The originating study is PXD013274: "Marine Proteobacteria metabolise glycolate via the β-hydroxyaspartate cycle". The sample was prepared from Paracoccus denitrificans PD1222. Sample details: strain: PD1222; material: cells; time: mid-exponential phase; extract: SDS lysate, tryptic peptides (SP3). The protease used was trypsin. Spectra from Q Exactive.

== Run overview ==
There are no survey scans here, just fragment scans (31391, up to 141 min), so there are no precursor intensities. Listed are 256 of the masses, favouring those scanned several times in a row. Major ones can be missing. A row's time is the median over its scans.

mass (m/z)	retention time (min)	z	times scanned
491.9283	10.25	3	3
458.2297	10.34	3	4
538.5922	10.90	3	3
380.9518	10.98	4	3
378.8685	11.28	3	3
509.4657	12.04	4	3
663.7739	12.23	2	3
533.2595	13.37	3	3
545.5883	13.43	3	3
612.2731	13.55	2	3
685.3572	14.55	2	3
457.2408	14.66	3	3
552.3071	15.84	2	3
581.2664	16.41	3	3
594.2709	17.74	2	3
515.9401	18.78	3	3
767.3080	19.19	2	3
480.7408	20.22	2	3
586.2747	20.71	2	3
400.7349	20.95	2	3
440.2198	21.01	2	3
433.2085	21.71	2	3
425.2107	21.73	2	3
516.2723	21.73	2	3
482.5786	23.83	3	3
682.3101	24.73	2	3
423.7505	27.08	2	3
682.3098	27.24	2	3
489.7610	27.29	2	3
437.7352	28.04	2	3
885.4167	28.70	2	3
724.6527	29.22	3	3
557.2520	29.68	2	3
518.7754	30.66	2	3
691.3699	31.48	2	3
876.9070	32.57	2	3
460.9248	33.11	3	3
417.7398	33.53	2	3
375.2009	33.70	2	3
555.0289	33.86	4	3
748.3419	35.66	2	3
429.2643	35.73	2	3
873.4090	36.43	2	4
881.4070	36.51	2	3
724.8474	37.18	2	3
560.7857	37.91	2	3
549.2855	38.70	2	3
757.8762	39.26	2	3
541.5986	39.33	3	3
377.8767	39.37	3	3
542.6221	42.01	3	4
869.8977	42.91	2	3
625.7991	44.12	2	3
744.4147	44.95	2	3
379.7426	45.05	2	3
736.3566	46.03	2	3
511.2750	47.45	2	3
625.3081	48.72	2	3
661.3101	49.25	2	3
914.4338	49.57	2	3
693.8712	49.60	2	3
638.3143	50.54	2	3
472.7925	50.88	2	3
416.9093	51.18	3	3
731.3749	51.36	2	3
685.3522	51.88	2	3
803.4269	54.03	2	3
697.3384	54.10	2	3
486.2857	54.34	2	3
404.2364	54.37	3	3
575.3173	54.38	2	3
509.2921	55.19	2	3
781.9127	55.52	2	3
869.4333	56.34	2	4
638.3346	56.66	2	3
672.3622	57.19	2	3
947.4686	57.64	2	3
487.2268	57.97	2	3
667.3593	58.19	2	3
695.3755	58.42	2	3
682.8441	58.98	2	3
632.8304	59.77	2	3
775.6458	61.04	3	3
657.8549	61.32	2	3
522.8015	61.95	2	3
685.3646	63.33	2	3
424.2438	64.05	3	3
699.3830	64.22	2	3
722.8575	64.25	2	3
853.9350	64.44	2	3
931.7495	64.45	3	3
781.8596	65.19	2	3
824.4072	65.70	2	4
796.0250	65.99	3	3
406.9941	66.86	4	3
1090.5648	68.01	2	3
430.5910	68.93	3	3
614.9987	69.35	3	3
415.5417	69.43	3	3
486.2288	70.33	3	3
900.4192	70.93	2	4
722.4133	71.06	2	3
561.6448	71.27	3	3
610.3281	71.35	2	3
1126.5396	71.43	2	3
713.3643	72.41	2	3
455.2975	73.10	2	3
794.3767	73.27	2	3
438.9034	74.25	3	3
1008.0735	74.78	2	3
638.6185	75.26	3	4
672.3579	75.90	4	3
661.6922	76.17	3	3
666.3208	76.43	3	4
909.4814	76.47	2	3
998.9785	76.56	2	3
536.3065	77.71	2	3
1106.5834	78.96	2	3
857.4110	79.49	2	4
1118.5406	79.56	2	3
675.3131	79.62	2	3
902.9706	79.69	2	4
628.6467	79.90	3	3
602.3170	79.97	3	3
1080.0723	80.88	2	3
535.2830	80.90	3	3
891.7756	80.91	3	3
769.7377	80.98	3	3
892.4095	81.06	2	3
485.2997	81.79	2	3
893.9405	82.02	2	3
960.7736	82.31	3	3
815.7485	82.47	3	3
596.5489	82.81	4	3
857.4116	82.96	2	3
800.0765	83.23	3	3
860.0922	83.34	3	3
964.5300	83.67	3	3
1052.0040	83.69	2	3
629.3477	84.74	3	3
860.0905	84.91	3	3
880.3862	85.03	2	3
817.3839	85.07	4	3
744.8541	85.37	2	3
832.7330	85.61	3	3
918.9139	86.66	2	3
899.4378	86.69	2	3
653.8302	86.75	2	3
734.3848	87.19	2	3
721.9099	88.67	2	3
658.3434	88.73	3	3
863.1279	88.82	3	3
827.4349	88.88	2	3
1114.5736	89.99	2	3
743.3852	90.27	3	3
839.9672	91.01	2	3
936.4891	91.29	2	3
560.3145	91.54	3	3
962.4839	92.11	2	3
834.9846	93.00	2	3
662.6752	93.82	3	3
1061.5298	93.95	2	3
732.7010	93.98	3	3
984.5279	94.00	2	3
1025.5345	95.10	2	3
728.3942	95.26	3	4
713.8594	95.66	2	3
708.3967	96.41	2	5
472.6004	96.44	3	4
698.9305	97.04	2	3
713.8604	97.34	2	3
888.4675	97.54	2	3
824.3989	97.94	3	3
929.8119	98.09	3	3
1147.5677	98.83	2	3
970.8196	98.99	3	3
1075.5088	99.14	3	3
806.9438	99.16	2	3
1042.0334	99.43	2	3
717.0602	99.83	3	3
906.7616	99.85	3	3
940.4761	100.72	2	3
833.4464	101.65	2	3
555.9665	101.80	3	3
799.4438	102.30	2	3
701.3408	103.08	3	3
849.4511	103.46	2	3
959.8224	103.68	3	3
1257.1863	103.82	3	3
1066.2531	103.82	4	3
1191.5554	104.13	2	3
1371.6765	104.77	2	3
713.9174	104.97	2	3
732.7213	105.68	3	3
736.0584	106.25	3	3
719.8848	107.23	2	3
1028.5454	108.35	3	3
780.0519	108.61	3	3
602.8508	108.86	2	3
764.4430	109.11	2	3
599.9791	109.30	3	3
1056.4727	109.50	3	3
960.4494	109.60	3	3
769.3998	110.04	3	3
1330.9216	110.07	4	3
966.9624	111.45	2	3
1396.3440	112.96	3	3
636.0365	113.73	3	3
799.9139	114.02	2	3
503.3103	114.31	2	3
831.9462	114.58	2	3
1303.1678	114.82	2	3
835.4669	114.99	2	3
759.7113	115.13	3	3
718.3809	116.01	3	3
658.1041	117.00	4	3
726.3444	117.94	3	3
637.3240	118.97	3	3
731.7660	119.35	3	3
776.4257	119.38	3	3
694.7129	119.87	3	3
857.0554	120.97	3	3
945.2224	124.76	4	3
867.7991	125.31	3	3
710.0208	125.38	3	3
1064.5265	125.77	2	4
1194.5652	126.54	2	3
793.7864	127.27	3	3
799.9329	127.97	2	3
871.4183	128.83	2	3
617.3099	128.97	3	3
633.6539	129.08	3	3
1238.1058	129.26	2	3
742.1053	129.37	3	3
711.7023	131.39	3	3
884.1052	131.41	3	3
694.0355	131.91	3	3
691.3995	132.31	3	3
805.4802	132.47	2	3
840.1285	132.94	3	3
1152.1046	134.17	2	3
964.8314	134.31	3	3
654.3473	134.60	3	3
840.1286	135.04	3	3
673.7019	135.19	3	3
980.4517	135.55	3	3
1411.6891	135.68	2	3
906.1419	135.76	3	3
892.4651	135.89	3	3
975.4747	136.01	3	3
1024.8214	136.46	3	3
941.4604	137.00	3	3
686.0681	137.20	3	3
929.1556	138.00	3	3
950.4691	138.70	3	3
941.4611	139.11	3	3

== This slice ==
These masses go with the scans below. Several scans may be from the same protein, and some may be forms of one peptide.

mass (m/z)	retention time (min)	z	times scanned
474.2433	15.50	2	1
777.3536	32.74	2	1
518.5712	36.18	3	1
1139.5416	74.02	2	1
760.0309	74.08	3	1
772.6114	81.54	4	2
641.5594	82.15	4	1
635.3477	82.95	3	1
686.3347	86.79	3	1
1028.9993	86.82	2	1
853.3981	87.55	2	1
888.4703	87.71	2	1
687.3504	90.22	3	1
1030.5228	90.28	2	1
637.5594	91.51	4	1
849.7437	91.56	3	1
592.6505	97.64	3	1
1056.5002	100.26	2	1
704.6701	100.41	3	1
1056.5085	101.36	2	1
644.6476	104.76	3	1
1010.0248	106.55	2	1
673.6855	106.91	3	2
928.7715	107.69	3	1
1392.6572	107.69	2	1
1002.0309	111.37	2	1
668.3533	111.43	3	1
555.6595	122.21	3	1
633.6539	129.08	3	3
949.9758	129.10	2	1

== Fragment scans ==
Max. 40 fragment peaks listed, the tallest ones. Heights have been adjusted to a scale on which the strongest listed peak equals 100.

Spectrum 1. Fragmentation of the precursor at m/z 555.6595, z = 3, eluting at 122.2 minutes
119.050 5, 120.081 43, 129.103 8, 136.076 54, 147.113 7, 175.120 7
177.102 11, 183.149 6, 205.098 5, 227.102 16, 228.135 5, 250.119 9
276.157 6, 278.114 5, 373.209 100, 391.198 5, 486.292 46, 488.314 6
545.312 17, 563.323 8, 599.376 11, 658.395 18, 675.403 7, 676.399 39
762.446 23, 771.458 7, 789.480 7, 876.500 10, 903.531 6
Leading candidate: KSVFTLLNYILPEK, 0.99
Assignments:
147.113,y1 +K
276.157,y2 +E
373.209,y3 +P
486.292,y4 +L
599.376,y5 +I
762.446,y6 +Y
876.500,y7 +N
563.323,b5
676.399,b6 +L
789.480,b7 +L
903.531,b8 +N
129.103,y1-H2O
545.312,b5-H2O
658.395,b6-H2O
227.102,PE internal
228.135,LN internal
250.119,NY-CO internal
278.114,NY internal
391.198,LNY internal
120.081,Imm-F
136.076,Imm-Y

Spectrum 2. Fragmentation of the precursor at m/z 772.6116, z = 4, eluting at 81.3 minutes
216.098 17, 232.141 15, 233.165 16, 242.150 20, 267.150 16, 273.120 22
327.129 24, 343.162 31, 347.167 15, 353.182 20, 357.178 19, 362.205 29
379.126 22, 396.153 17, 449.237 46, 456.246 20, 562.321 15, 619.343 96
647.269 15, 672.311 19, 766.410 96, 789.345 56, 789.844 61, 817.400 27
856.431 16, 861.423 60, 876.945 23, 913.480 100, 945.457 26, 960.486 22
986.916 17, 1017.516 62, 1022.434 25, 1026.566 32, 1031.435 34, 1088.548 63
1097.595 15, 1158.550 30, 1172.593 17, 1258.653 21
Leading candidate: GVMPMHC(+57.02)SANHALGNPNDSAIFFGLSGTGK, 0.90
Assignments:
362.205,y4
449.237,y5 +S
562.321,y6 +L
619.343,y7 +G
766.410,y8 +F
913.480,y9 +F
1026.566,y10 +I
1097.595,y11 +A
647.269,b12++
789.345,b15++ +LGN
1031.435,b20++
986.916,b19-H2O++
1022.434,b20-H2O++
216.098,GTG internal
242.150,ALG internal
273.120,SAN internal
327.129,PND internal
789.844,b15++ isotope

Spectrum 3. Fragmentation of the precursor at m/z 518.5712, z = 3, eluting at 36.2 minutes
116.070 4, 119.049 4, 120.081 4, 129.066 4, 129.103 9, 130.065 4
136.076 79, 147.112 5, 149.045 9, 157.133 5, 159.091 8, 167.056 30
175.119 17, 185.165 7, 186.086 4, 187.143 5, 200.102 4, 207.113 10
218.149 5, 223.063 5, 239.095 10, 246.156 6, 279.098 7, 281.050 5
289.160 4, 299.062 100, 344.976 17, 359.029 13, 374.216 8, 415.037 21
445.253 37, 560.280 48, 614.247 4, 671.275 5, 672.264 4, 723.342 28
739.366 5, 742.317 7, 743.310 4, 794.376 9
Leading candidate: QTWTDGAAYDAQAR, 0.99
Assignments:
175.119,y1 +R
246.156,y2 +A
374.216,y3 +Q
445.253,y4 +A
560.280,y5 +D
723.342,y6 +Y
794.376,y7 +A
671.275,b6-H2O
672.264,b6-NH3
742.317,b7-H2O
129.066,GA internal
200.102,AQ internal
279.098,YD internal
136.076,Imm-Y
159.091,Imm-W

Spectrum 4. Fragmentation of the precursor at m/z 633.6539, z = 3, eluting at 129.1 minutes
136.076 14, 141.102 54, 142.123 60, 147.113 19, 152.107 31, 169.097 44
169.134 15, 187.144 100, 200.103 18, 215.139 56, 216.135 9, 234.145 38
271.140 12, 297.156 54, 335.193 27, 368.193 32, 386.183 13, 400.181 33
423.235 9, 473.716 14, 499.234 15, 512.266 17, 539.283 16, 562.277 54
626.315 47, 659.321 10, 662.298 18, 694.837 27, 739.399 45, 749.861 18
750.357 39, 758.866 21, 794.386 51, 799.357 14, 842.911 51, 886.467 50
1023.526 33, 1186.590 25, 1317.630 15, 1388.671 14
Leading candidate: LTPAQAMYHFLSGFTSK, 0.99
Assignments:
147.113,y1 +K
234.145,y2 +S
335.193,y3 +T
539.283,y5 +GF
626.315,y6 +S
739.399,y7 +L
886.467,y8 +F
1023.526,y9 +H
512.266,y9++
1186.590,y10 +Y
1317.630,y11 +M
659.321,y11++
1388.671,y12 +A
694.837,y12++
758.866,y13++ +Q
794.386,y14++ +A
842.911,y15++ +P
562.277,y15+++
215.139,b2 +LT
216.135,y2-H2O
749.861,y13-H2O++
750.357,y13-NH3++
187.144,a2
141.102,PA-CO internal
169.097,PA internal
200.103,AQ internal
271.140,AQA internal
297.156,PAQ internal
368.193,PAQA internal
499.234,PAQAM internal
662.298,PAQAMY internal
136.076,Imm-Y

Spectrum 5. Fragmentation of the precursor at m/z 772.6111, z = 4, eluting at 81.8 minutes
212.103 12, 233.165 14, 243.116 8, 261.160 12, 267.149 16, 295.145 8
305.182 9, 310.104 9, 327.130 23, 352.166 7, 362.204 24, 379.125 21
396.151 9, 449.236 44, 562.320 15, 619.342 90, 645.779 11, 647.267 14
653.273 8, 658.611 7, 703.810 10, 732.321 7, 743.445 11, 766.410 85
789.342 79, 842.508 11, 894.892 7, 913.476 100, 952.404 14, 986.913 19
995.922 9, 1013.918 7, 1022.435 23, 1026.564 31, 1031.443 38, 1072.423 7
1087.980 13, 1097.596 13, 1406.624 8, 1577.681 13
The same precursor as scan 2. Recurring here: scan 2's y4, y5, y6, y7, y8, y9, y10 and y11.
Leading candidate: GVMPMHC(+57.02)SANHALGNPNDSAIFFGLSGTGK, 0.99
Assignments:
305.182,y3 +TGK
362.204,y4 +G
449.236,y5 +S
562.320,y6 +L
619.342,y7 +G
766.410,y8 +F
913.476,y9 +F
1026.564,y10 +I
1097.596,y11 +A
647.267,b12++
1406.624,b13 +L
703.810,b13++
732.321,b14++ +G
1577.681,b15 +N
789.342,b15++
894.892,b17++ +PN
952.404,b18++ +D
995.922,b19++ +S
1031.443,b20++ +A
1087.980,b21++ +I
986.913,b19-H2O++
1022.435,b20-H2O++
212.103,NP internal
233.165,IF-CO internal
261.160,IF internal
267.149,FF-CO internal
295.145,FF internal
327.130,PND internal
352.166,FFG internal

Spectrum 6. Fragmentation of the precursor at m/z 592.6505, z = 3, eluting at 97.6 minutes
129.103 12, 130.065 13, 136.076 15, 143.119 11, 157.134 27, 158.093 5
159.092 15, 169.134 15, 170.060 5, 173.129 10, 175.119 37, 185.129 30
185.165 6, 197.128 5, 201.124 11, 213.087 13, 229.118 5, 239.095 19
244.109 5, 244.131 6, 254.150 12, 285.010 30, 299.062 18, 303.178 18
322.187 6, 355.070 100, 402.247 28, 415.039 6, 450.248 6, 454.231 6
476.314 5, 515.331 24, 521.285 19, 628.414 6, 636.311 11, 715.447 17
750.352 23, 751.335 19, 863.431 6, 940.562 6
Leading candidate: ALLTAALDGSLNDAQFR, 0.99
Assignments:
175.119,y1 +R
322.187,y2 +F
450.248,y3 +Q
521.285,y4 +A
636.311,y5 +D
750.352,y6 +N
863.431,y7 +L
185.129,b2 +AL
158.093,y1-NH3
157.134,a2
244.131,TAA internal

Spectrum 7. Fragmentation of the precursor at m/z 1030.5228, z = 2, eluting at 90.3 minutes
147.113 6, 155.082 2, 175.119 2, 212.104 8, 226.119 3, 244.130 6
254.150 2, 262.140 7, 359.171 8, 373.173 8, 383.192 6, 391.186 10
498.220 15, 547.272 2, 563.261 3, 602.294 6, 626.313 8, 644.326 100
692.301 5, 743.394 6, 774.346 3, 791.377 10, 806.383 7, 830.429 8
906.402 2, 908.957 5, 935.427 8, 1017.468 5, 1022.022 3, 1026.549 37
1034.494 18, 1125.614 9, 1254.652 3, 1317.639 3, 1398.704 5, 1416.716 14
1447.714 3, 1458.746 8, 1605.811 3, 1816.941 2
Leading candidate: KDPNFGFEVPVSVPGVEDK, 0.99
Assignments:
147.113,y1 +K
262.140,y2 +D
391.186,y3 +E
547.272,y5 +GV
644.326,y6 +P
743.394,y7 +V
830.429,y8 +S
1026.549,y10 +PV
1125.614,y11 +V
1254.652,y12 +E
1458.746,y14 +GF
1605.811,y15 +F
908.957,y17++ +PN
244.130,b2 +KD
602.294,b5 +PNF
806.383,b7 +GF
935.427,b8 +E
1034.494,b9 +V
1317.639,b12 +PVS
1416.716,b13 +V
373.173,y3-H2O
626.313,y6-H2O
226.119,b2-H2O
1017.468,b9-NH3
1398.704,b13-H2O
155.082,PG internal
212.104,PN internal
254.150,VPG internal
359.171,PNF internal
383.192,PGVE internal
498.220,PGVED internal
563.261,PNFGF internal
692.301,PNFGFE internal

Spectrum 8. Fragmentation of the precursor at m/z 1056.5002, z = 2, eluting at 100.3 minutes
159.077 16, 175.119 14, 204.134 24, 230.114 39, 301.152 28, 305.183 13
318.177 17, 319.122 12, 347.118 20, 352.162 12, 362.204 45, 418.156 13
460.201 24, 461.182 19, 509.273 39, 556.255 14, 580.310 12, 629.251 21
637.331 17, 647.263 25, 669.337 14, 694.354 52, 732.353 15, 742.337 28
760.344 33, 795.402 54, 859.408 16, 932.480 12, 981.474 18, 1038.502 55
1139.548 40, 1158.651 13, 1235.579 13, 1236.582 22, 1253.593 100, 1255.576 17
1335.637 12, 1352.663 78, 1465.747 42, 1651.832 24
Leading candidate: TGAAC(+57.02)WLVNTGWTGGAFGTGK, 0.99
Assignments:
204.134,y2 +GK
305.183,y3 +T
362.204,y4 +G
509.273,y5 +F
580.310,y6 +A
637.331,y7 +G
694.354,y8 +G
795.402,y9 +T
981.474,y10 +W
1038.502,y11 +G
1139.548,y12 +T
1253.593,y13 +N
1352.663,y14 +V
1465.747,y15 +L
1651.832,y16 +W
159.077,b2 +TG
230.114,b3 +A
301.152,b4 +A
461.182,b5 +C(+57.02)
647.263,b6 +W
760.344,b7 +L
859.408,b8 +V
1235.579,y13-H2O
1335.637,y14-NH3
629.251,b6-H2O
742.337,b7-H2O
732.353,a7
319.122,C(+57.02)W-CO internal
347.118,C(+57.02)W internal
418.156,AC(+57.02)W internal
460.201,C(+57.02)WL internal

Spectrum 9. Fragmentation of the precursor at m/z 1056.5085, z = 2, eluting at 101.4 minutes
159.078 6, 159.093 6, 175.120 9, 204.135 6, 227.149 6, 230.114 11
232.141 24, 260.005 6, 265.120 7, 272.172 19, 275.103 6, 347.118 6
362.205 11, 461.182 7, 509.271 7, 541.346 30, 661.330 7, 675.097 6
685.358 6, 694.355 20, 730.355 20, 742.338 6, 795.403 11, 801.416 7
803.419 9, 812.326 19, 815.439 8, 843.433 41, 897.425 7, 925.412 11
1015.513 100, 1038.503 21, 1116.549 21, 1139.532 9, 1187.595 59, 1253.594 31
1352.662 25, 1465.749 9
Same precursor as scan 8. Shared peaks include scan 8's y4, y5, y8, y9, y11, y13, y14 and y15.
Leading candidate: TGAAC(+57.02)WLVNTGWTGGAFGTGK, 0.90
Assignments:
204.135,y2 +GK
362.205,y4 +GT
509.271,y5 +F
694.355,y8 +GGA
795.403,y9 +T
1038.503,y11 +GW
1253.594,y13 +NT
1352.662,y14 +V
1465.749,y15 +L
159.078,b2 +TG
230.114,b3 +A
461.182,b5 +AC(+57.02)
897.425,y17-H2O++
742.338,b7-H2O
159.093,Imm-W

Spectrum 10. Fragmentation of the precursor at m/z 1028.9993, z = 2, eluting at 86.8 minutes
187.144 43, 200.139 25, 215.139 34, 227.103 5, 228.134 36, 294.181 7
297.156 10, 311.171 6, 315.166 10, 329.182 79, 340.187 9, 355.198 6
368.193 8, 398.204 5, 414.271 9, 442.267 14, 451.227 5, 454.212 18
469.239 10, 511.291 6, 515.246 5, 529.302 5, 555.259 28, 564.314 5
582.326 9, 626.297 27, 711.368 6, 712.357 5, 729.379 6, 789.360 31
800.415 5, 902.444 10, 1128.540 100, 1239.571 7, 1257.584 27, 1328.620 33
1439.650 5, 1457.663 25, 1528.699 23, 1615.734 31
Leading candidate: TINLSAEAEPEIYATC(+57.02)FK, 0.99
Assignments:
294.181,y2 +FK
454.212,y3 +C(+57.02)
555.259,y4 +T
626.297,y5 +A
789.360,y6 +Y
902.444,y7 +I
1128.540,y9 +PE
1257.584,y10 +E
1328.620,y11 +A
1457.663,y12 +E
1528.699,y13 +A
1615.734,y14 +S
215.139,b2 +TI
329.182,b3 +N
442.267,b4 +L
529.302,b5 +S
729.379,b7 +AE
800.415,b8 +A
1239.571,y10-H2O
1439.650,y12-H2O
311.171,b3-H2O
511.291,b5-H2O
582.326,b6-H2O
711.368,b7-H2O
712.357,b7-NH3
187.144,a2
414.271,a4
200.139,IN-CO internal
227.103,EP internal
228.134,IN internal
297.156,NLS-H2O internal
315.166,NLS internal
340.187,PEI internal

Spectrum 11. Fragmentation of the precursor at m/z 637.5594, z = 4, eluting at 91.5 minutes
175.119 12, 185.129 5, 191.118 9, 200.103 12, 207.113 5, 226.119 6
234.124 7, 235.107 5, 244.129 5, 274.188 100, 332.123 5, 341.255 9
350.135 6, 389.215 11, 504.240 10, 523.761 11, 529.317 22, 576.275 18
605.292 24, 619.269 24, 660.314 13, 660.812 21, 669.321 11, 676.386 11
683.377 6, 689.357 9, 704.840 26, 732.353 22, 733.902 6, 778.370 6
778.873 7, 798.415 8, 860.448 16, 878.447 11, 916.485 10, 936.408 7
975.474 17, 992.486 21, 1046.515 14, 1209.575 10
Leading candidate: KLVGMFSDNFAQYADKIDDDVR, 0.99
Assignments:
175.119,y1 +R
274.188,y2 +V
389.215,y3 +D
504.240,y4 +D
619.269,y5 +D
732.353,y6 +I
860.448,y7 +K
975.474,y8 +D
1046.515,y9 +A
523.761,y9++
1209.575,y10 +Y
605.292,y10++
669.321,y11++ +Q
704.840,y12++ +A
778.370,y13++ +F
341.255,b3 +KLV
529.317,b5 +GM
676.386,b6 +F
878.447,b8 +SD
992.486,b9 +N
660.314,y11-H2O++
200.103,AQ internal
207.113,FS-CO internal
235.107,FS internal
244.129,DK internal
332.123,FSD-H2O internal
350.135,FSD internal
660.812,y11-H2O++ isotope
778.873,y13++ isotope

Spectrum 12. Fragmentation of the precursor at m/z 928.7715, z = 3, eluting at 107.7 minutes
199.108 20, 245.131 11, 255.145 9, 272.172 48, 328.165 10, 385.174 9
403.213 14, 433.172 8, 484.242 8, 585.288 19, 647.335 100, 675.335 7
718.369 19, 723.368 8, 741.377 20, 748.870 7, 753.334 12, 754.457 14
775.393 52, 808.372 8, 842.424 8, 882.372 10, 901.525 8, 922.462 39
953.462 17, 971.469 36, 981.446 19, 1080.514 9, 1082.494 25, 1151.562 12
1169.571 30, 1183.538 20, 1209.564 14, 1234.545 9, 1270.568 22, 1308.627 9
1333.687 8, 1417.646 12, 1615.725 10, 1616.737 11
Leading candidate: TPGTEVGVTEPTPTFSTC(+57.02)FGAPFMPR, 0.99
Assignments:
272.172,y2 +PR
403.213,y3 +M
647.335,y5 +PF
718.369,y6 +A
775.393,y7 +G
922.462,y8 +F
1082.494,y9 +C(+57.02)
1183.538,y10 +T
1270.568,y11 +S
1417.646,y12 +F
1615.725,y14 +PT
808.372,y14++
199.108,b2 +TP
585.288,b6
741.377,b8 +GV
842.424,b9 +T
971.469,b10 +E
1169.571,b12 +PT
255.145,y2-NH3
723.368,b8-H2O
953.462,b10-H2O
1151.562,b12-H2O
245.131,PF internal
385.174,PGTE internal
484.242,PGTEV internal
1616.737,y14 isotope
Likely also present: GMETEVEVVEGMQFDR (2+), giving y6 753.334, y7 882.372, y8 981.446, y9 1080.514, y10 1209.564, y11 1308.627

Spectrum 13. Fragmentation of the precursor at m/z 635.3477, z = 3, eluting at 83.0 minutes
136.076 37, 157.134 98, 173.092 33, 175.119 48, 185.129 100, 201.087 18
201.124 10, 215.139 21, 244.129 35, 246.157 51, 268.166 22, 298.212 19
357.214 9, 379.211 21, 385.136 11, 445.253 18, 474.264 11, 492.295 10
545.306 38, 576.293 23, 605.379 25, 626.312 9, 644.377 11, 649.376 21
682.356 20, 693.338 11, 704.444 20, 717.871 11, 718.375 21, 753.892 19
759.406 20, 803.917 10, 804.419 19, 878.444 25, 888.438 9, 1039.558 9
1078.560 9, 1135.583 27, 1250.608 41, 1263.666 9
Compared with scan 6, this peptide measures about 128.09 Da heavier. Recurring here: scan 6's b2. Moved by the same mass: scan 6's y4 to 649.376 (y5 here), y6 to 878.444 (y7 here).
Leading candidate: ALLTAALDGSLNDAQFRK, 0.99
Assignments:
649.376,y5
878.444,y7 +ND
1078.560,y9 +SL
1135.583,y10 +G
1250.608,y11 +D
682.356,y12++ +L
717.871,y13++ +A
803.917,y15++ +TA
185.129,b2 +AL
298.212,b3 +L
157.134,a2
244.129,TAA internal
357.214,LTAA internal
804.419,y15++ isotope

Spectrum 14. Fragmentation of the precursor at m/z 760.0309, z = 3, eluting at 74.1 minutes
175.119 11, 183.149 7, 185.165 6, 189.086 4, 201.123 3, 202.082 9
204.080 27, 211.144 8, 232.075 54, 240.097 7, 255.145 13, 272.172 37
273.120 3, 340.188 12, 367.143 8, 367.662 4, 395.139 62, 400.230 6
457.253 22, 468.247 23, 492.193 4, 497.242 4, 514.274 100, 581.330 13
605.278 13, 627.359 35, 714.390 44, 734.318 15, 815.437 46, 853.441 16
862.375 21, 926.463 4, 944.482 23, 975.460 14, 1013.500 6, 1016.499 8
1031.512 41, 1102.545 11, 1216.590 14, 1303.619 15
Leading candidate: C(+57.02)AYPLEQISNASETSLGGQPR, 0.99
Assignments:
175.119,y1 +R
272.172,y2 +P
400.230,y3 +Q
457.253,y4 +G
514.274,y5 +G
627.359,y6 +L
714.390,y7 +S
815.437,y8 +T
944.482,y9 +E
1031.512,y10 +S
1102.545,y11 +A
1216.590,y12 +N
1303.619,y13 +S
232.075,b2 +C(+57.02)A
395.139,b3 +Y
492.193,b4 +P
605.278,b5 +L
734.318,b6 +E
862.375,b7 +Q
975.460,b8 +I
255.145,y2-NH3
497.242,y5-NH3
926.463,y9-H2O
1013.500,y10-H2O
204.080,a2
367.143,a3
183.149,PL-CO internal
189.086,TS internal
201.123,IS internal
202.082,SN internal
211.144,PL internal
273.120,SNA internal
340.188,PLE internal
468.247,PLEQ internal
581.330,PLEQI internal

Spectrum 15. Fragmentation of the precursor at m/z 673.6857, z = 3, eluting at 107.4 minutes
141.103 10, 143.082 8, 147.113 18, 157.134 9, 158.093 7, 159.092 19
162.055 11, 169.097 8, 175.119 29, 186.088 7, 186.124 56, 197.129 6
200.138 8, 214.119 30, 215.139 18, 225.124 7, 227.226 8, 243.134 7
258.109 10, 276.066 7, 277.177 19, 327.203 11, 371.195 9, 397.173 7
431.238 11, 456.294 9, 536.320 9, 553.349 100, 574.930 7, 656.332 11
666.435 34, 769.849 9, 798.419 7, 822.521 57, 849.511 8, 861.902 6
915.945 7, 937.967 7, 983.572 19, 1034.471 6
Leading candidate: NVIM(+15.99)LTC(+57.02)DAYGVLPPIAR, 0.90
Assignments:
175.119,y1 +R
456.294,y4 +PIA
553.349,y5 +P
277.177,y5++
666.435,y6 +L
822.521,y8 +GV
214.119,b2 +NV
327.203,b3 +I
1034.471,b9
158.093,y1-NH3
536.320,y5-NH3
186.124,a2
197.129,LT-H2O internal
215.139,LT internal
276.066,C(+57.02)D internal

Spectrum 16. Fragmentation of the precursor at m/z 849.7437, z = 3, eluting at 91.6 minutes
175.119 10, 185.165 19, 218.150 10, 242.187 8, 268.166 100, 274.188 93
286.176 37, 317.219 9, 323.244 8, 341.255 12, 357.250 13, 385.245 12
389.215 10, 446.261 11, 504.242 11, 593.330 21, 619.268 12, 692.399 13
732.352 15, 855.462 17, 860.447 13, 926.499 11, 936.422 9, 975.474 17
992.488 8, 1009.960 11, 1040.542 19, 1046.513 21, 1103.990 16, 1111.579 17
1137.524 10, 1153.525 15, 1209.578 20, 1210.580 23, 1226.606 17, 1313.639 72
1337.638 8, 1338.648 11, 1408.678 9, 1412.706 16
Same neutral mass as scan 11, at another charge and at about the same time. Recurring here: that scan's y3, y4, y5, y6, y7, y8, y9 and y10.
Leading candidate: KLVGMFSDNFAQYADKIDDDVR, 0.99
Assignments:
175.119,y1 +R
274.188,y2 +V
389.215,y3 +D
504.242,y4 +D
619.268,y5 +D
732.352,y6 +I
860.447,y7 +K
975.474,y8 +D
1046.513,y9 +A
1209.578,y10 +Y
1337.638,y11 +Q
1408.678,y12 +A
936.422,y16++
1009.960,y17++ +F
1103.990,y19++ +GM
1153.525,y20++ +V
242.187,b2 +KL
341.255,b3 +V
992.488,b9
1338.648,b12 +FAQ
1137.524,b20++
323.244,b3-H2O
1210.580,y10 isotope
Likely also present: ATLVSDANAYVFEVAK (2+), giving y2 218.150, b3 286.176, y3 317.219, b4 385.245, y4 446.261, y5 593.330, y6 692.399, y7 855.462, y8 926.499, y9 1040.542, y10 1111.579, y11 1226.606, y12 1313.639, y13 1412.706

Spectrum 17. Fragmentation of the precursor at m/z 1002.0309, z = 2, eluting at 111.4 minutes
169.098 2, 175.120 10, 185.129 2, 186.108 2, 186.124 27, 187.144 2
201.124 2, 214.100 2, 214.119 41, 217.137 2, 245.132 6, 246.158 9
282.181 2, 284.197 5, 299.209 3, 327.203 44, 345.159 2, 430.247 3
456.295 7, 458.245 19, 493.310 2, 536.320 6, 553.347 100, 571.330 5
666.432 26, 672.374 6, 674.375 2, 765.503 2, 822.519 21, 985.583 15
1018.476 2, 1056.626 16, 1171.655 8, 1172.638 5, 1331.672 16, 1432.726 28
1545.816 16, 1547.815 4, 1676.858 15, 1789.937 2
Relative to scan 15, the neutral mass is about 15.99 Da lighter. Recurring here: that scan's b2, b3, y1, y4, y5, y6 and y8. Shifted by that mass: scan 15's b9 to 1018.476.
Leading candidate: NVIMLTC(+57.02)DAYGVLPPIAR, 0.99
Assignments:
175.120,y1 +R
246.158,y2 +A
456.295,y4 +PI
553.347,y5 +P
666.432,y6 +L
765.503,y7 +V
822.519,y8 +G
985.583,y9 +Y
1056.626,y10 +A
1171.655,y11 +D
1331.672,y12 +C(+57.02)
1432.726,y13 +T
1545.816,y14 +L
1676.858,y15 +M
1789.937,y16 +I
214.119,b2 +NV
327.203,b3 +I
458.245,b4 +M
571.330,b5 +L
672.374,b6 +T
1018.476,b9 +C(+57.02)DA
536.320,y5-NH3
186.124,a2
299.209,a3
430.247,a4
185.129,IA internal
217.137,IM-CO internal
245.132,IM internal
282.181,PIA internal

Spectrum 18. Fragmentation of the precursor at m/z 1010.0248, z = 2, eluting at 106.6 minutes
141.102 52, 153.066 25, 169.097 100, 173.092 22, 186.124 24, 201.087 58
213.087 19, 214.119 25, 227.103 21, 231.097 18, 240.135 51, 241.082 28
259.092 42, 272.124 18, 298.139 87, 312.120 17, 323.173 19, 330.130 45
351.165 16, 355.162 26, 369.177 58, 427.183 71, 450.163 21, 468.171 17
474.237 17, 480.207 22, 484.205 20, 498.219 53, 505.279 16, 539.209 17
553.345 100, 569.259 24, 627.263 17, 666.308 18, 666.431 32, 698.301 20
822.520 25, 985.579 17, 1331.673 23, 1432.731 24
Same neutral mass as scan 15, in a different charge state. The peaks in common include that scan's b2, y5, y6 and y8.
Leading candidate: NVIM(+15.99)LTC(+57.02)DAYGVLPPIAR, 0.90
Assignments:
553.345,y5
666.431,y6 +L
822.520,y8 +GV
985.579,y9 +Y
1331.673,y12 +C(+57.02)DA
1432.731,y13 +T
214.119,b2 +NV
474.237,b4 +IM(+15.99)
186.124,a2

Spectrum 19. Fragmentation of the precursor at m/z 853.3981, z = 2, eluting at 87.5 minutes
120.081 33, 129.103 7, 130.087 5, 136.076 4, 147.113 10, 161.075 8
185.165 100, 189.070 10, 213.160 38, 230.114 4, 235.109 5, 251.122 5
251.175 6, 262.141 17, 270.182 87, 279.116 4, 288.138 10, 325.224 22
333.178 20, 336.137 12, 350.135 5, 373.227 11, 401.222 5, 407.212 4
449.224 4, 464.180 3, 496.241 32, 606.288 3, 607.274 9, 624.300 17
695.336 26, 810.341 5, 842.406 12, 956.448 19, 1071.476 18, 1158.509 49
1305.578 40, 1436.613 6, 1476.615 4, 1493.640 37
Leading candidate: LVGMFSDNFAQYADK, 0.99
Assignments:
147.113,y1 +K
262.141,y2 +D
333.178,y3 +A
496.241,y4 +Y
624.300,y5 +Q
695.336,y6 +A
842.406,y7 +F
956.448,y8 +N
1071.476,y9 +D
1158.509,y10 +S
1305.578,y11 +F
1436.613,y12 +M
1493.640,y13 +G
213.160,b2 +LV
270.182,b3 +G
401.222,b4 +M
129.103,y1-H2O
130.087,y1-NH3
606.288,y5-H2O
607.274,y5-NH3
1476.615,y13-NH3
185.165,a2
373.227,a4
161.075,GM-CO internal
189.070,GM internal
235.109,FS internal
251.122,MF-CO internal
279.116,MF internal
288.138,VGM internal
336.137,GMF internal
350.135,FSD internal
464.180,FSDN internal
120.081,Imm-F
136.076,Imm-Y

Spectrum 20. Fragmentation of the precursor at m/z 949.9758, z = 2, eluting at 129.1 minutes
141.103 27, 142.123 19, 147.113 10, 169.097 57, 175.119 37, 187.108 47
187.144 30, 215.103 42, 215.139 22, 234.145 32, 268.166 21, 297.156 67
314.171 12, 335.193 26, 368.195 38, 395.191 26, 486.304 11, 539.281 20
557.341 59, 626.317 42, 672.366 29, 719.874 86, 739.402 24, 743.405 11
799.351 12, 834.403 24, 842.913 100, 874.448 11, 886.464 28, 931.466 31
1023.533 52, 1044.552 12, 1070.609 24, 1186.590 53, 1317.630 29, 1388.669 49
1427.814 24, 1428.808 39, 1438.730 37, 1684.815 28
Same neutral mass as scan 4, in a different charge state and at about the same time. The peaks in common include that scan's y6, y7, y8, y9, y10, y11, y12 and y15++.
Leading candidate: LTPAQAMYHFLSGFTSK, 0.99
Assignments:
147.113,y1 +K
234.145,y2 +S
335.193,y3 +T
539.281,y5 +GF
626.317,y6 +S
739.402,y7 +L
886.464,y8 +F
1023.533,y9 +H
1186.590,y10 +Y
1317.630,y11 +M
1388.669,y12 +A
1684.815,y15 +PAQ
842.913,y15++
215.139,b2 +LT
834.403,y15-NH3++
187.144,a2
141.103,PA-CO internal
169.097,PA internal
297.156,PAQ internal
368.195,PAQA internal

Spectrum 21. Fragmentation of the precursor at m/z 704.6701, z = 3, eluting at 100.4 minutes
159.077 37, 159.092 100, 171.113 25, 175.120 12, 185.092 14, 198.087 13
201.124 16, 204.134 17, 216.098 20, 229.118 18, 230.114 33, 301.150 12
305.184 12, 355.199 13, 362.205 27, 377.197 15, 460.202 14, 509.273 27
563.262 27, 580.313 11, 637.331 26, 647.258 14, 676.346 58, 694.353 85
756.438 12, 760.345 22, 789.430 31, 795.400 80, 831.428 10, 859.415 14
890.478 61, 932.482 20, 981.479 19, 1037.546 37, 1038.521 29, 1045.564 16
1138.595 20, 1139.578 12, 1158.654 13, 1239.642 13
Same neutral mass as scan 8, in a different charge state and at about the same time. Recurring here: that scan's y3, y4, y5, y6, y7, y8, y9 and y10.
Leading candidate: TGAAC(+57.02)WLVNTGWTGGAFGTGK, 0.99
Assignments:
204.134,y2 +GK
305.184,y3 +T
362.205,y4 +G
509.273,y5 +F
580.313,y6 +A
637.331,y7 +G
694.353,y8 +G
795.400,y9 +T
981.479,y10 +W
159.077,b2 +TG
230.114,b3 +A
301.150,b4 +A
647.258,b6 +C(+57.02)W
760.345,b7 +L
859.415,b8 +V
676.346,y8-H2O
198.087,NT-H2O internal
216.098,NT internal
460.202,C(+57.02)WL internal
159.092,Imm-W

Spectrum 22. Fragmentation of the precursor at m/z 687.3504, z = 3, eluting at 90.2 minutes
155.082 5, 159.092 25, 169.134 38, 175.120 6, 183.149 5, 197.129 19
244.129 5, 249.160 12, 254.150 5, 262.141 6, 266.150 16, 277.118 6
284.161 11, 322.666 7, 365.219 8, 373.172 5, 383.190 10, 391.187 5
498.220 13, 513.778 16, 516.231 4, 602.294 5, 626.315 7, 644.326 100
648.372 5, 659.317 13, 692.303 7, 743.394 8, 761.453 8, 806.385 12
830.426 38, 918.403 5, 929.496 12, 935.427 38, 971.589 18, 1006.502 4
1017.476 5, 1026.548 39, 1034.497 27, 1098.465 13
The same neutral mass as scan 7, at another charge and at about the same time. Shared peaks include scan 7's b8, b9, y2, y3, y6, y7, y8 and y10.
Leading candidate: KDPNFGFEVPVSVPGVEDK, 0.99
Assignments:
262.141,y2 +DK
391.187,y3 +E
644.326,y6 +PGV
322.666,y6++
743.394,y7 +V
830.426,y8 +S
929.496,y9 +V
1026.548,y10 +P
513.778,y10++
244.129,b2 +KD
602.294,b5 +PNF
659.317,b6 +G
806.385,b7 +F
935.427,b8 +E
1034.497,b9 +V
373.172,y3-H2O
626.315,y6-H2O
918.403,b8-NH3
1017.476,b9-NH3
1006.502,a9
155.082,PG internal
169.134,VP-CO internal
197.129,VP internal
254.150,VPG internal
266.150,PVS-H2O internal
277.118,FE internal
284.161,PVS internal
383.190,PGVE internal
498.220,PGVED internal
692.303,PNFGFE internal

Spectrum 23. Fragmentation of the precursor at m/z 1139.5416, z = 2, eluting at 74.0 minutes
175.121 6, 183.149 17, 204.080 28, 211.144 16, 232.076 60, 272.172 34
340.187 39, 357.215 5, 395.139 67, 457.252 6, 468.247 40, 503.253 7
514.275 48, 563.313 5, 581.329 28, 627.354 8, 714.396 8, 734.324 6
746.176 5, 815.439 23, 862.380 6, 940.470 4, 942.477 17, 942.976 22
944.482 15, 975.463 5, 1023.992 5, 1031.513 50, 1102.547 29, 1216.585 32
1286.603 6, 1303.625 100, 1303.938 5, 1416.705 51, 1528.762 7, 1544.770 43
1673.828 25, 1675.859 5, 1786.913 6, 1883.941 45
Same neutral mass as scan 14, in a different charge state and at about the same time. The peaks in common include that scan's y6, y7, y8, y9, y10, y11, y12 and y13.
Leading candidate: C(+57.02)AYPLEQISNASETSLGGQPR, 0.99
Assignments:
175.121,y1 +R
272.172,y2 +P
457.252,y4 +GQ
514.275,y5 +G
627.354,y6 +L
714.396,y7 +S
815.439,y8 +T
944.482,y9 +E
1031.513,y10 +S
1102.547,y11 +A
1216.585,y12 +N
1303.625,y13 +S
1416.705,y14 +I
1544.770,y15 +Q
1673.828,y16 +E
1786.913,y17 +L
1883.941,y18 +P
942.477,y18++
232.076,b2 +C(+57.02)A
395.139,b3 +Y
734.324,b6 +PLE
862.380,b7 +Q
975.463,b8 +I
1286.603,y13-NH3
204.080,a2
183.149,PL-CO internal
211.144,PL internal
340.187,PLE internal
468.247,PLEQ internal
503.253,YPLE internal
581.329,PLEQI internal
942.976,y18++ isotope

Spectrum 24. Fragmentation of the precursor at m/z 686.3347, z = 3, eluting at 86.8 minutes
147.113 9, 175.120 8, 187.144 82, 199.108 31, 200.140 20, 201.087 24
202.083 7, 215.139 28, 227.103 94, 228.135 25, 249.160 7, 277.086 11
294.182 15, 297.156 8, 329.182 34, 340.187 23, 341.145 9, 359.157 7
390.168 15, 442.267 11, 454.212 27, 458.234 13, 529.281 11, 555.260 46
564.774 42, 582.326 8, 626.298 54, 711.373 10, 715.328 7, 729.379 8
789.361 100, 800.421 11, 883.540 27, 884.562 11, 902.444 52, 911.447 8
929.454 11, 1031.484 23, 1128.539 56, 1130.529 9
Same neutral mass as scan 10, at another charge and at about the same time. Recurring here: that scan's b8, y2, y3, y4, y5, y6, y7 and y9.
Leading candidate: TINLSAEAEPEIYATC(+57.02)FK, 0.99
Assignments:
147.113,y1 +K
294.182,y2 +F
454.212,y3 +C(+57.02)
555.260,y4 +T
626.298,y5 +A
789.361,y6 +Y
902.444,y7 +I
1031.484,y8 +E
1128.539,y9 +P
564.774,y9++
215.139,b2 +TI
329.182,b3 +N
442.267,b4 +L
729.379,b7 +SAE
800.421,b8 +A
929.454,b9 +E
582.326,b6-H2O
711.373,b7-H2O
911.447,b9-H2O
187.144,a2
199.108,EP-CO internal
200.140,IN-CO internal
201.087,AE internal
227.103,EP internal
228.135,IN internal
340.187,PEI internal
359.157,SAEA internal

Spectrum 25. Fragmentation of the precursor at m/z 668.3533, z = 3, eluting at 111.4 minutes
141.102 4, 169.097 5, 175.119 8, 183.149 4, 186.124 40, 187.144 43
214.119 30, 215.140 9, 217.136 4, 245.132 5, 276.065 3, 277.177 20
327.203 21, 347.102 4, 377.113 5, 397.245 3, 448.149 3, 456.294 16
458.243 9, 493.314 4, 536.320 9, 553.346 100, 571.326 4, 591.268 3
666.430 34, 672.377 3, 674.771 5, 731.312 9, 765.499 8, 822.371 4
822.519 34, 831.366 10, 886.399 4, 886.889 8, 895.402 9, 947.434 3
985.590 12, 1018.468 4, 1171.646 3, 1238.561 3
Same neutral mass as scan 17, at another charge and at about the same time. Recurring here: that scan's y1, y4, y5, y6, y7, y8, y9 and y11.
Leading candidate: NVIMLTC(+57.02)DAYGVLPPIAR, 0.99
Assignments:
175.119,y1 +R
456.294,y4 +PIA
553.346,y5 +P
277.177,y5++
666.430,y6 +L
765.499,y7 +V
822.519,y8 +G
985.590,y9 +Y
1171.646,y11 +DA
214.119,b2 +NV
327.203,b3 +I
458.243,b4 +M
571.326,b5 +L
672.377,b6 +T
947.434,b8 +C(+57.02)D
1018.468,b9 +A
1238.561,b11 +YG
536.320,y5-NH3
186.124,a2
187.144,LT-CO internal
215.140,LT internal
217.136,IM-CO internal
245.132,IM internal
276.065,C(+57.02)D internal
347.102,C(+57.02)DA internal
377.113,TC(+57.02)D internal
448.149,TC(+57.02)DA internal

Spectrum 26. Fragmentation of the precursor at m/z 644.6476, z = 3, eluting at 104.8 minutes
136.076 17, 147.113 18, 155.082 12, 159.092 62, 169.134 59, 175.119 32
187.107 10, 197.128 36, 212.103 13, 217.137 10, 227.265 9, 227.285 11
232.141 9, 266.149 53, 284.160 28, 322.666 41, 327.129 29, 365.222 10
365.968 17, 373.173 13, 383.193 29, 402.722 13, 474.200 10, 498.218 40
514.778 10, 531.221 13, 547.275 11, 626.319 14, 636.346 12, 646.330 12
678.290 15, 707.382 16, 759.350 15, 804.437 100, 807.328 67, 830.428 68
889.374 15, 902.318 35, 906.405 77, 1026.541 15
Against scan 22, the neutral mass is about 128.11 Da lighter. Shared peaks include that scan's y6++, y8 and y10. Shifted by that mass: scan 22's b6 to 531.221 (b5 here), b7 to 678.290 (b6 here), b8 to 807.328 (b7 here), b9 to 906.405 (b8 here).
Leading candidate: DPNFGFEVPVSVPGVEDK, 0.90
Assignments:
147.113,y1 +K
547.275,y5
322.666,y6++ +P
830.428,y8 +SV
1026.541,y10 +PV
327.129,b3 +DPN
474.200,b4 +F
531.221,b5 +G
678.290,b6 +F
807.328,b7 +E
906.405,b8 +V
373.173,y3-H2O
626.319,y6-H2O
889.374,b8-NH3
266.149,PVS-H2O internal
284.160,PVS internal
383.193,PGVE internal
498.218,PGVED internal

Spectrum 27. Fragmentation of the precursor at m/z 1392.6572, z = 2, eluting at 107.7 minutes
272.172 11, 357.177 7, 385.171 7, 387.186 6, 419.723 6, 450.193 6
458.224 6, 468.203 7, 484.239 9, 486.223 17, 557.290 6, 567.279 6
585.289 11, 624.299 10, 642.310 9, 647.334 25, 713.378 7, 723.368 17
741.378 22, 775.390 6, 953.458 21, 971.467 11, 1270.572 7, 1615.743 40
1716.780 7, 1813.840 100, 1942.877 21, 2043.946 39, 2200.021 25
The same neutral mass as scan 12, in a different charge state and at about the same time. The peaks in common include that scan's b6, b8, b10, y2, y5, y7, y11 and y14.
Leading candidate: TPGTEVGVTEPTPTFSTC(+57.02)FGAPFMPR, 0.99
Assignments:
272.172,y2 +PR
647.334,y5 +PFM
775.390,y7 +GA
1270.572,y11
1615.743,y14 +PTF
1716.780,y15 +T
1813.840,y16 +P
1942.877,y17 +E
2043.946,y18 +T
2200.021,y20 +GV
357.177,b4
486.223,b5 +E
585.289,b6 +V
642.310,b7 +G
741.378,b8 +V
971.467,b10 +TE
567.279,b6-H2O
624.299,b7-H2O
723.368,b8-H2O
953.458,b10-H2O
458.224,a5
557.290,a6
385.171,PGTE internal
387.186,GTEV internal
484.239,PGTEV internal

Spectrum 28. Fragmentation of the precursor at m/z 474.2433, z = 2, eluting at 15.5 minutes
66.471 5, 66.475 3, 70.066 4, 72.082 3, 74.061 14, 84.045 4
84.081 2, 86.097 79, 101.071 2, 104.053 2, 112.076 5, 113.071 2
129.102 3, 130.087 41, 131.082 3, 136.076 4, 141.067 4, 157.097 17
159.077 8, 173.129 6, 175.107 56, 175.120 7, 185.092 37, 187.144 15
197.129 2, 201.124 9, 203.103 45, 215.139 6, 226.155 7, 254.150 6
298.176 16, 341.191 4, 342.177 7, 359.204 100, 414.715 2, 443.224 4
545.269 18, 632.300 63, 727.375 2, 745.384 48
Leading candidate: TTLSADPSR, 0.99
Assignments:
175.120,y1 +R
359.204,y3 +PS
545.269,y5 +AD
632.300,y6 +S
745.384,y7 +L
203.103,b2 +TT
341.191,y3-H2O
342.177,y3-NH3
727.375,y7-H2O
414.715,y8-H2O++
185.092,b2-H2O
298.176,b3-H2O
74.061,a1
175.107,a2
131.082,SA-CO internal
141.067,SA-H2O internal
159.077,SA internal
173.129,LS-CO internal
187.144,TL-CO internal
197.129,TL-H2O internal
201.124,LS internal
215.139,TL internal
70.066,Imm-P
86.097,Imm-L/I

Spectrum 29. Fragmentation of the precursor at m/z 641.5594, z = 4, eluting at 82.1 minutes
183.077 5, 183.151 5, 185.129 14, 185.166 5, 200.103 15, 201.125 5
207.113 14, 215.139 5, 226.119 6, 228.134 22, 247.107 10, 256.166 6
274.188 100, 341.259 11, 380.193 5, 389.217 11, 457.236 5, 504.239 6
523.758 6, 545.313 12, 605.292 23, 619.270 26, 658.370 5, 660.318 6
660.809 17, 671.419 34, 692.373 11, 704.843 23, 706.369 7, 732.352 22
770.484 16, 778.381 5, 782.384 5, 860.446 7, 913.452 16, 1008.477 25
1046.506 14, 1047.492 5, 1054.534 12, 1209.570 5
Against scan 16, this peptide measures about 16.00 Da heavier. The peaks in common include that scan's y2, y3, y4, y5, y6, y7, y9 and y10. Moved by the same mass: scan 16's b9 to 1008.477.
Leading candidate: KLVGM(+15.99)FSDNFAQYADKIDDDVR, 0.99
Assignments:
274.188,y2 +VR
389.217,y3 +D
504.239,y4 +D
619.270,y5 +D
732.352,y6 +I
860.446,y7 +K
1046.506,y9 +AD
523.758,y9++
1209.570,y10 +Y
605.292,y10++
704.843,y12++ +AQ
778.381,y13++ +F
341.259,b3 +KLV
545.313,b5 +GM(+15.99)
692.373,b6 +F
1008.477,b9 +SDN
660.318,y11-H2O++
660.809,y11-NH3++
200.103,AQ internal

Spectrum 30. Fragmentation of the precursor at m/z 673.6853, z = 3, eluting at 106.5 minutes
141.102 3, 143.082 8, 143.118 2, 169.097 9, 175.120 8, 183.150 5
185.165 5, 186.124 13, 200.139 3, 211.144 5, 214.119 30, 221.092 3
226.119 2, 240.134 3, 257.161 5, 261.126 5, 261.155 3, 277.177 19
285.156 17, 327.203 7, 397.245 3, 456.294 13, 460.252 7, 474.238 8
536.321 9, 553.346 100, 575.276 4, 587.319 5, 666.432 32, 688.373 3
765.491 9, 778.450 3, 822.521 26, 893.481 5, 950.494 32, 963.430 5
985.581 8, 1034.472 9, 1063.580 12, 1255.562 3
The same neutral mass as scan 18, in a different charge state and at about the same time. The peaks in common include that scan's b2, b4, y5, y6, y8 and y9.
Leading candidate: NVIM(+15.99)LTC(+57.02)DAYGVLPPIAR, 0.99
Assignments:
175.120,y1 +R
456.294,y4 +PIA
553.346,y5 +P
277.177,y5++
666.432,y6 +L
765.491,y7 +V
822.521,y8 +G
985.581,y9 +Y
214.119,b2 +NV
327.203,b3 +I
474.238,b4 +M(+15.99)
587.319,b5 +L
688.373,b6 +T
963.430,b8 +C(+57.02)D
1034.472,b9 +A
536.321,y5-NH3
186.124,a2
183.150,LP-CO internal
211.144,LP internal
221.092,YG internal
261.126,IM(+15.99) internal
Likely also present: AAAAIGDLETLFR (2+), giving b2 143.082, b4 285.156, y6 778.450, y8 950.494, y9 1063.580

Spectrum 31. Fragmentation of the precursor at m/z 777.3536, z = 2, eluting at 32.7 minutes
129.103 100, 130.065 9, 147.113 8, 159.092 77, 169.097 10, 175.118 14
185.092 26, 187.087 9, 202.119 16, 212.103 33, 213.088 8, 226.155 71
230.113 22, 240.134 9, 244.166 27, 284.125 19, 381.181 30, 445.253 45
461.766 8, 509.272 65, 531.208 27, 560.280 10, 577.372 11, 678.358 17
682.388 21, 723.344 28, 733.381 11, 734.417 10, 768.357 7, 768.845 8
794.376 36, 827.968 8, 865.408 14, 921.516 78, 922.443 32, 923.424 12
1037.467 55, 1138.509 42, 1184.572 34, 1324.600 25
Same neutral mass as scan 3, in a different charge state, but 3 min earlier. Shared peaks include that scan's y1, y4, y5, y6 and y7.
Leading candidate: QTWTDGAAYDAQAR, 0.99
Assignments:
175.118,y1 +R
445.253,y4 +AQA
560.280,y5 +D
723.344,y6 +Y
794.376,y7 +A
865.408,y8 +A
922.443,y9 +G
1037.467,y10 +D
1138.509,y11 +T
1324.600,y12 +W
230.113,b2 +QT
212.103,b2-H2O
213.088,b2-NH3
202.119,a2
768.357,parent-H2O++
768.845,parent-NH3++
159.092,Imm-W

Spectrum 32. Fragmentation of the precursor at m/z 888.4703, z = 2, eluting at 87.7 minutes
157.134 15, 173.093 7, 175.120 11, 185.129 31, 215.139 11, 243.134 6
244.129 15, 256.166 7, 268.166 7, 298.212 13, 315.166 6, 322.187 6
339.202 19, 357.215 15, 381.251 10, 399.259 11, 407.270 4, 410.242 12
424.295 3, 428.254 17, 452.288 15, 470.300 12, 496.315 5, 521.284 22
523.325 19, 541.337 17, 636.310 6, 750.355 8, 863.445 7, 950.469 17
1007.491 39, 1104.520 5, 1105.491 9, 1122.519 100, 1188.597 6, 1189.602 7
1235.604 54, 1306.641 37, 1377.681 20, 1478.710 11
The same neutral mass as scan 6, at another charge, but 10 min earlier. Shared peaks include that scan's b2, y1, y2, y4, y5, y6 and y7.
Leading candidate: ALLTAALDGSLNDAQFR, 0.99
Assignments:
175.120,y1 +R
322.187,y2 +F
521.284,y4 +AQ
636.310,y5 +D
750.355,y6 +N
863.445,y7 +L
950.469,y8 +S
1007.491,y9 +G
1122.519,y10 +D
1235.604,y11 +L
1306.641,y12 +A
1377.681,y13 +A
1478.710,y14 +T
185.129,b2 +AL
298.212,b3 +L
399.259,b4 +T
470.300,b5 +A
541.337,b6 +A
1104.520,y10-H2O
1105.491,y10-NH3
381.251,b4-H2O
452.288,b5-H2O
523.325,b6-H2O
157.134,a2
173.093,TA internal
215.139,LT internal
244.129,TAA internal
256.166,AAL internal
315.166,SLN internal
357.215,LTAA internal

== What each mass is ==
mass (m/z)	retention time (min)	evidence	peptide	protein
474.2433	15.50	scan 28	TTLSADPSR	pckA
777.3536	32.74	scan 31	QTWTDGAAYDAQAR	pckA
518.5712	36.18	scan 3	QTWTDGAAYDAQAR	pckA
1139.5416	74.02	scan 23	C(+57.02)AYPLEQISNASETSLGGQPR	pckA
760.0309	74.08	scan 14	C(+57.02)AYPLEQISNASETSLGGQPR	pckA
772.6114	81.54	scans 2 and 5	GVMPMHC(+57.02)SANHALGNPNDSAIFFGLSGTGK	pckA
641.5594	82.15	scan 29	KLVGM(+15.99)FSDNFAQYADKIDDDVR	pckA
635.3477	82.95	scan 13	ALLTAALDGSLNDAQFRK	pckA
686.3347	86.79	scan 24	TINLSAEAEPEIYATC(+57.02)FK	pckA
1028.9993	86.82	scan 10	TINLSAEAEPEIYATC(+57.02)FK	pckA
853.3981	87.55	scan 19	LVGMFSDNFAQYADK	pckA
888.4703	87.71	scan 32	ALLTAALDGSLNDAQFR	pckA
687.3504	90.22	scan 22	KDPNFGFEVPVSVPGVEDK	pckA
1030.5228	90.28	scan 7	KDPNFGFEVPVSVPGVEDK	pckA
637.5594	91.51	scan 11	KLVGMFSDNFAQYADKIDDDVR	pckA
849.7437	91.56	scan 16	KLVGMFSDNFAQYADKIDDDVR	pckA
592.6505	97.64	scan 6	ALLTAALDGSLNDAQFR	pckA
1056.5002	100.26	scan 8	TGAAC(+57.02)WLVNTGWTGGAFGTGK	pckA
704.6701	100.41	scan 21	TGAAC(+57.02)WLVNTGWTGGAFGTGK	pckA
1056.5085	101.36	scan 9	TGAAC(+57.02)WLVNTGWTGGAFGTGK	pckA
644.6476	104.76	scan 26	DPNFGFEVPVSVPGVEDK	pckA
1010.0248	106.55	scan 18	NVIM(+15.99)LTC(+57.02)DAYGVLPPIAR	pckA
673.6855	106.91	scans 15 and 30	NVIM(+15.99)LTC(+57.02)DAYGVLPPIAR	pckA
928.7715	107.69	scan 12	TPGTEVGVTEPTPTFSTC(+57.02)FGAPFMPR	pckA
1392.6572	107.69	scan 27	TPGTEVGVTEPTPTFSTC(+57.02)FGAPFMPR	pckA
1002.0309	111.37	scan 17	NVIMLTC(+57.02)DAYGVLPPIAR	pckA
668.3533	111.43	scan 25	NVIMLTC(+57.02)DAYGVLPPIAR	pckA
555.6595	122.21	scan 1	KSVFTLLNYILPEK	pckA
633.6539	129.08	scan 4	LTPAQAMYHFLSGFTSK	pckA
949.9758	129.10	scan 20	LTPAQAMYHFLSGFTSK	pckA

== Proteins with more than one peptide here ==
- Scans 1, 2, 3, 4, 5, 6, 7, 8, 9, 10, 11, 12, 13, 14, 15, 16, 17, 18, 19, 20, 21, 22, 23, 24, 25, 26, 27, 28, 29, 30, 31 and 32: 16 peptides of Phosphoenolpyruvate carboxykinase (ATP) (pckA, A1B5Z2). These scans cover residues 200-252, 278-295, 325-406, 422-442, 451-486 and 492-527 of its 532 residues.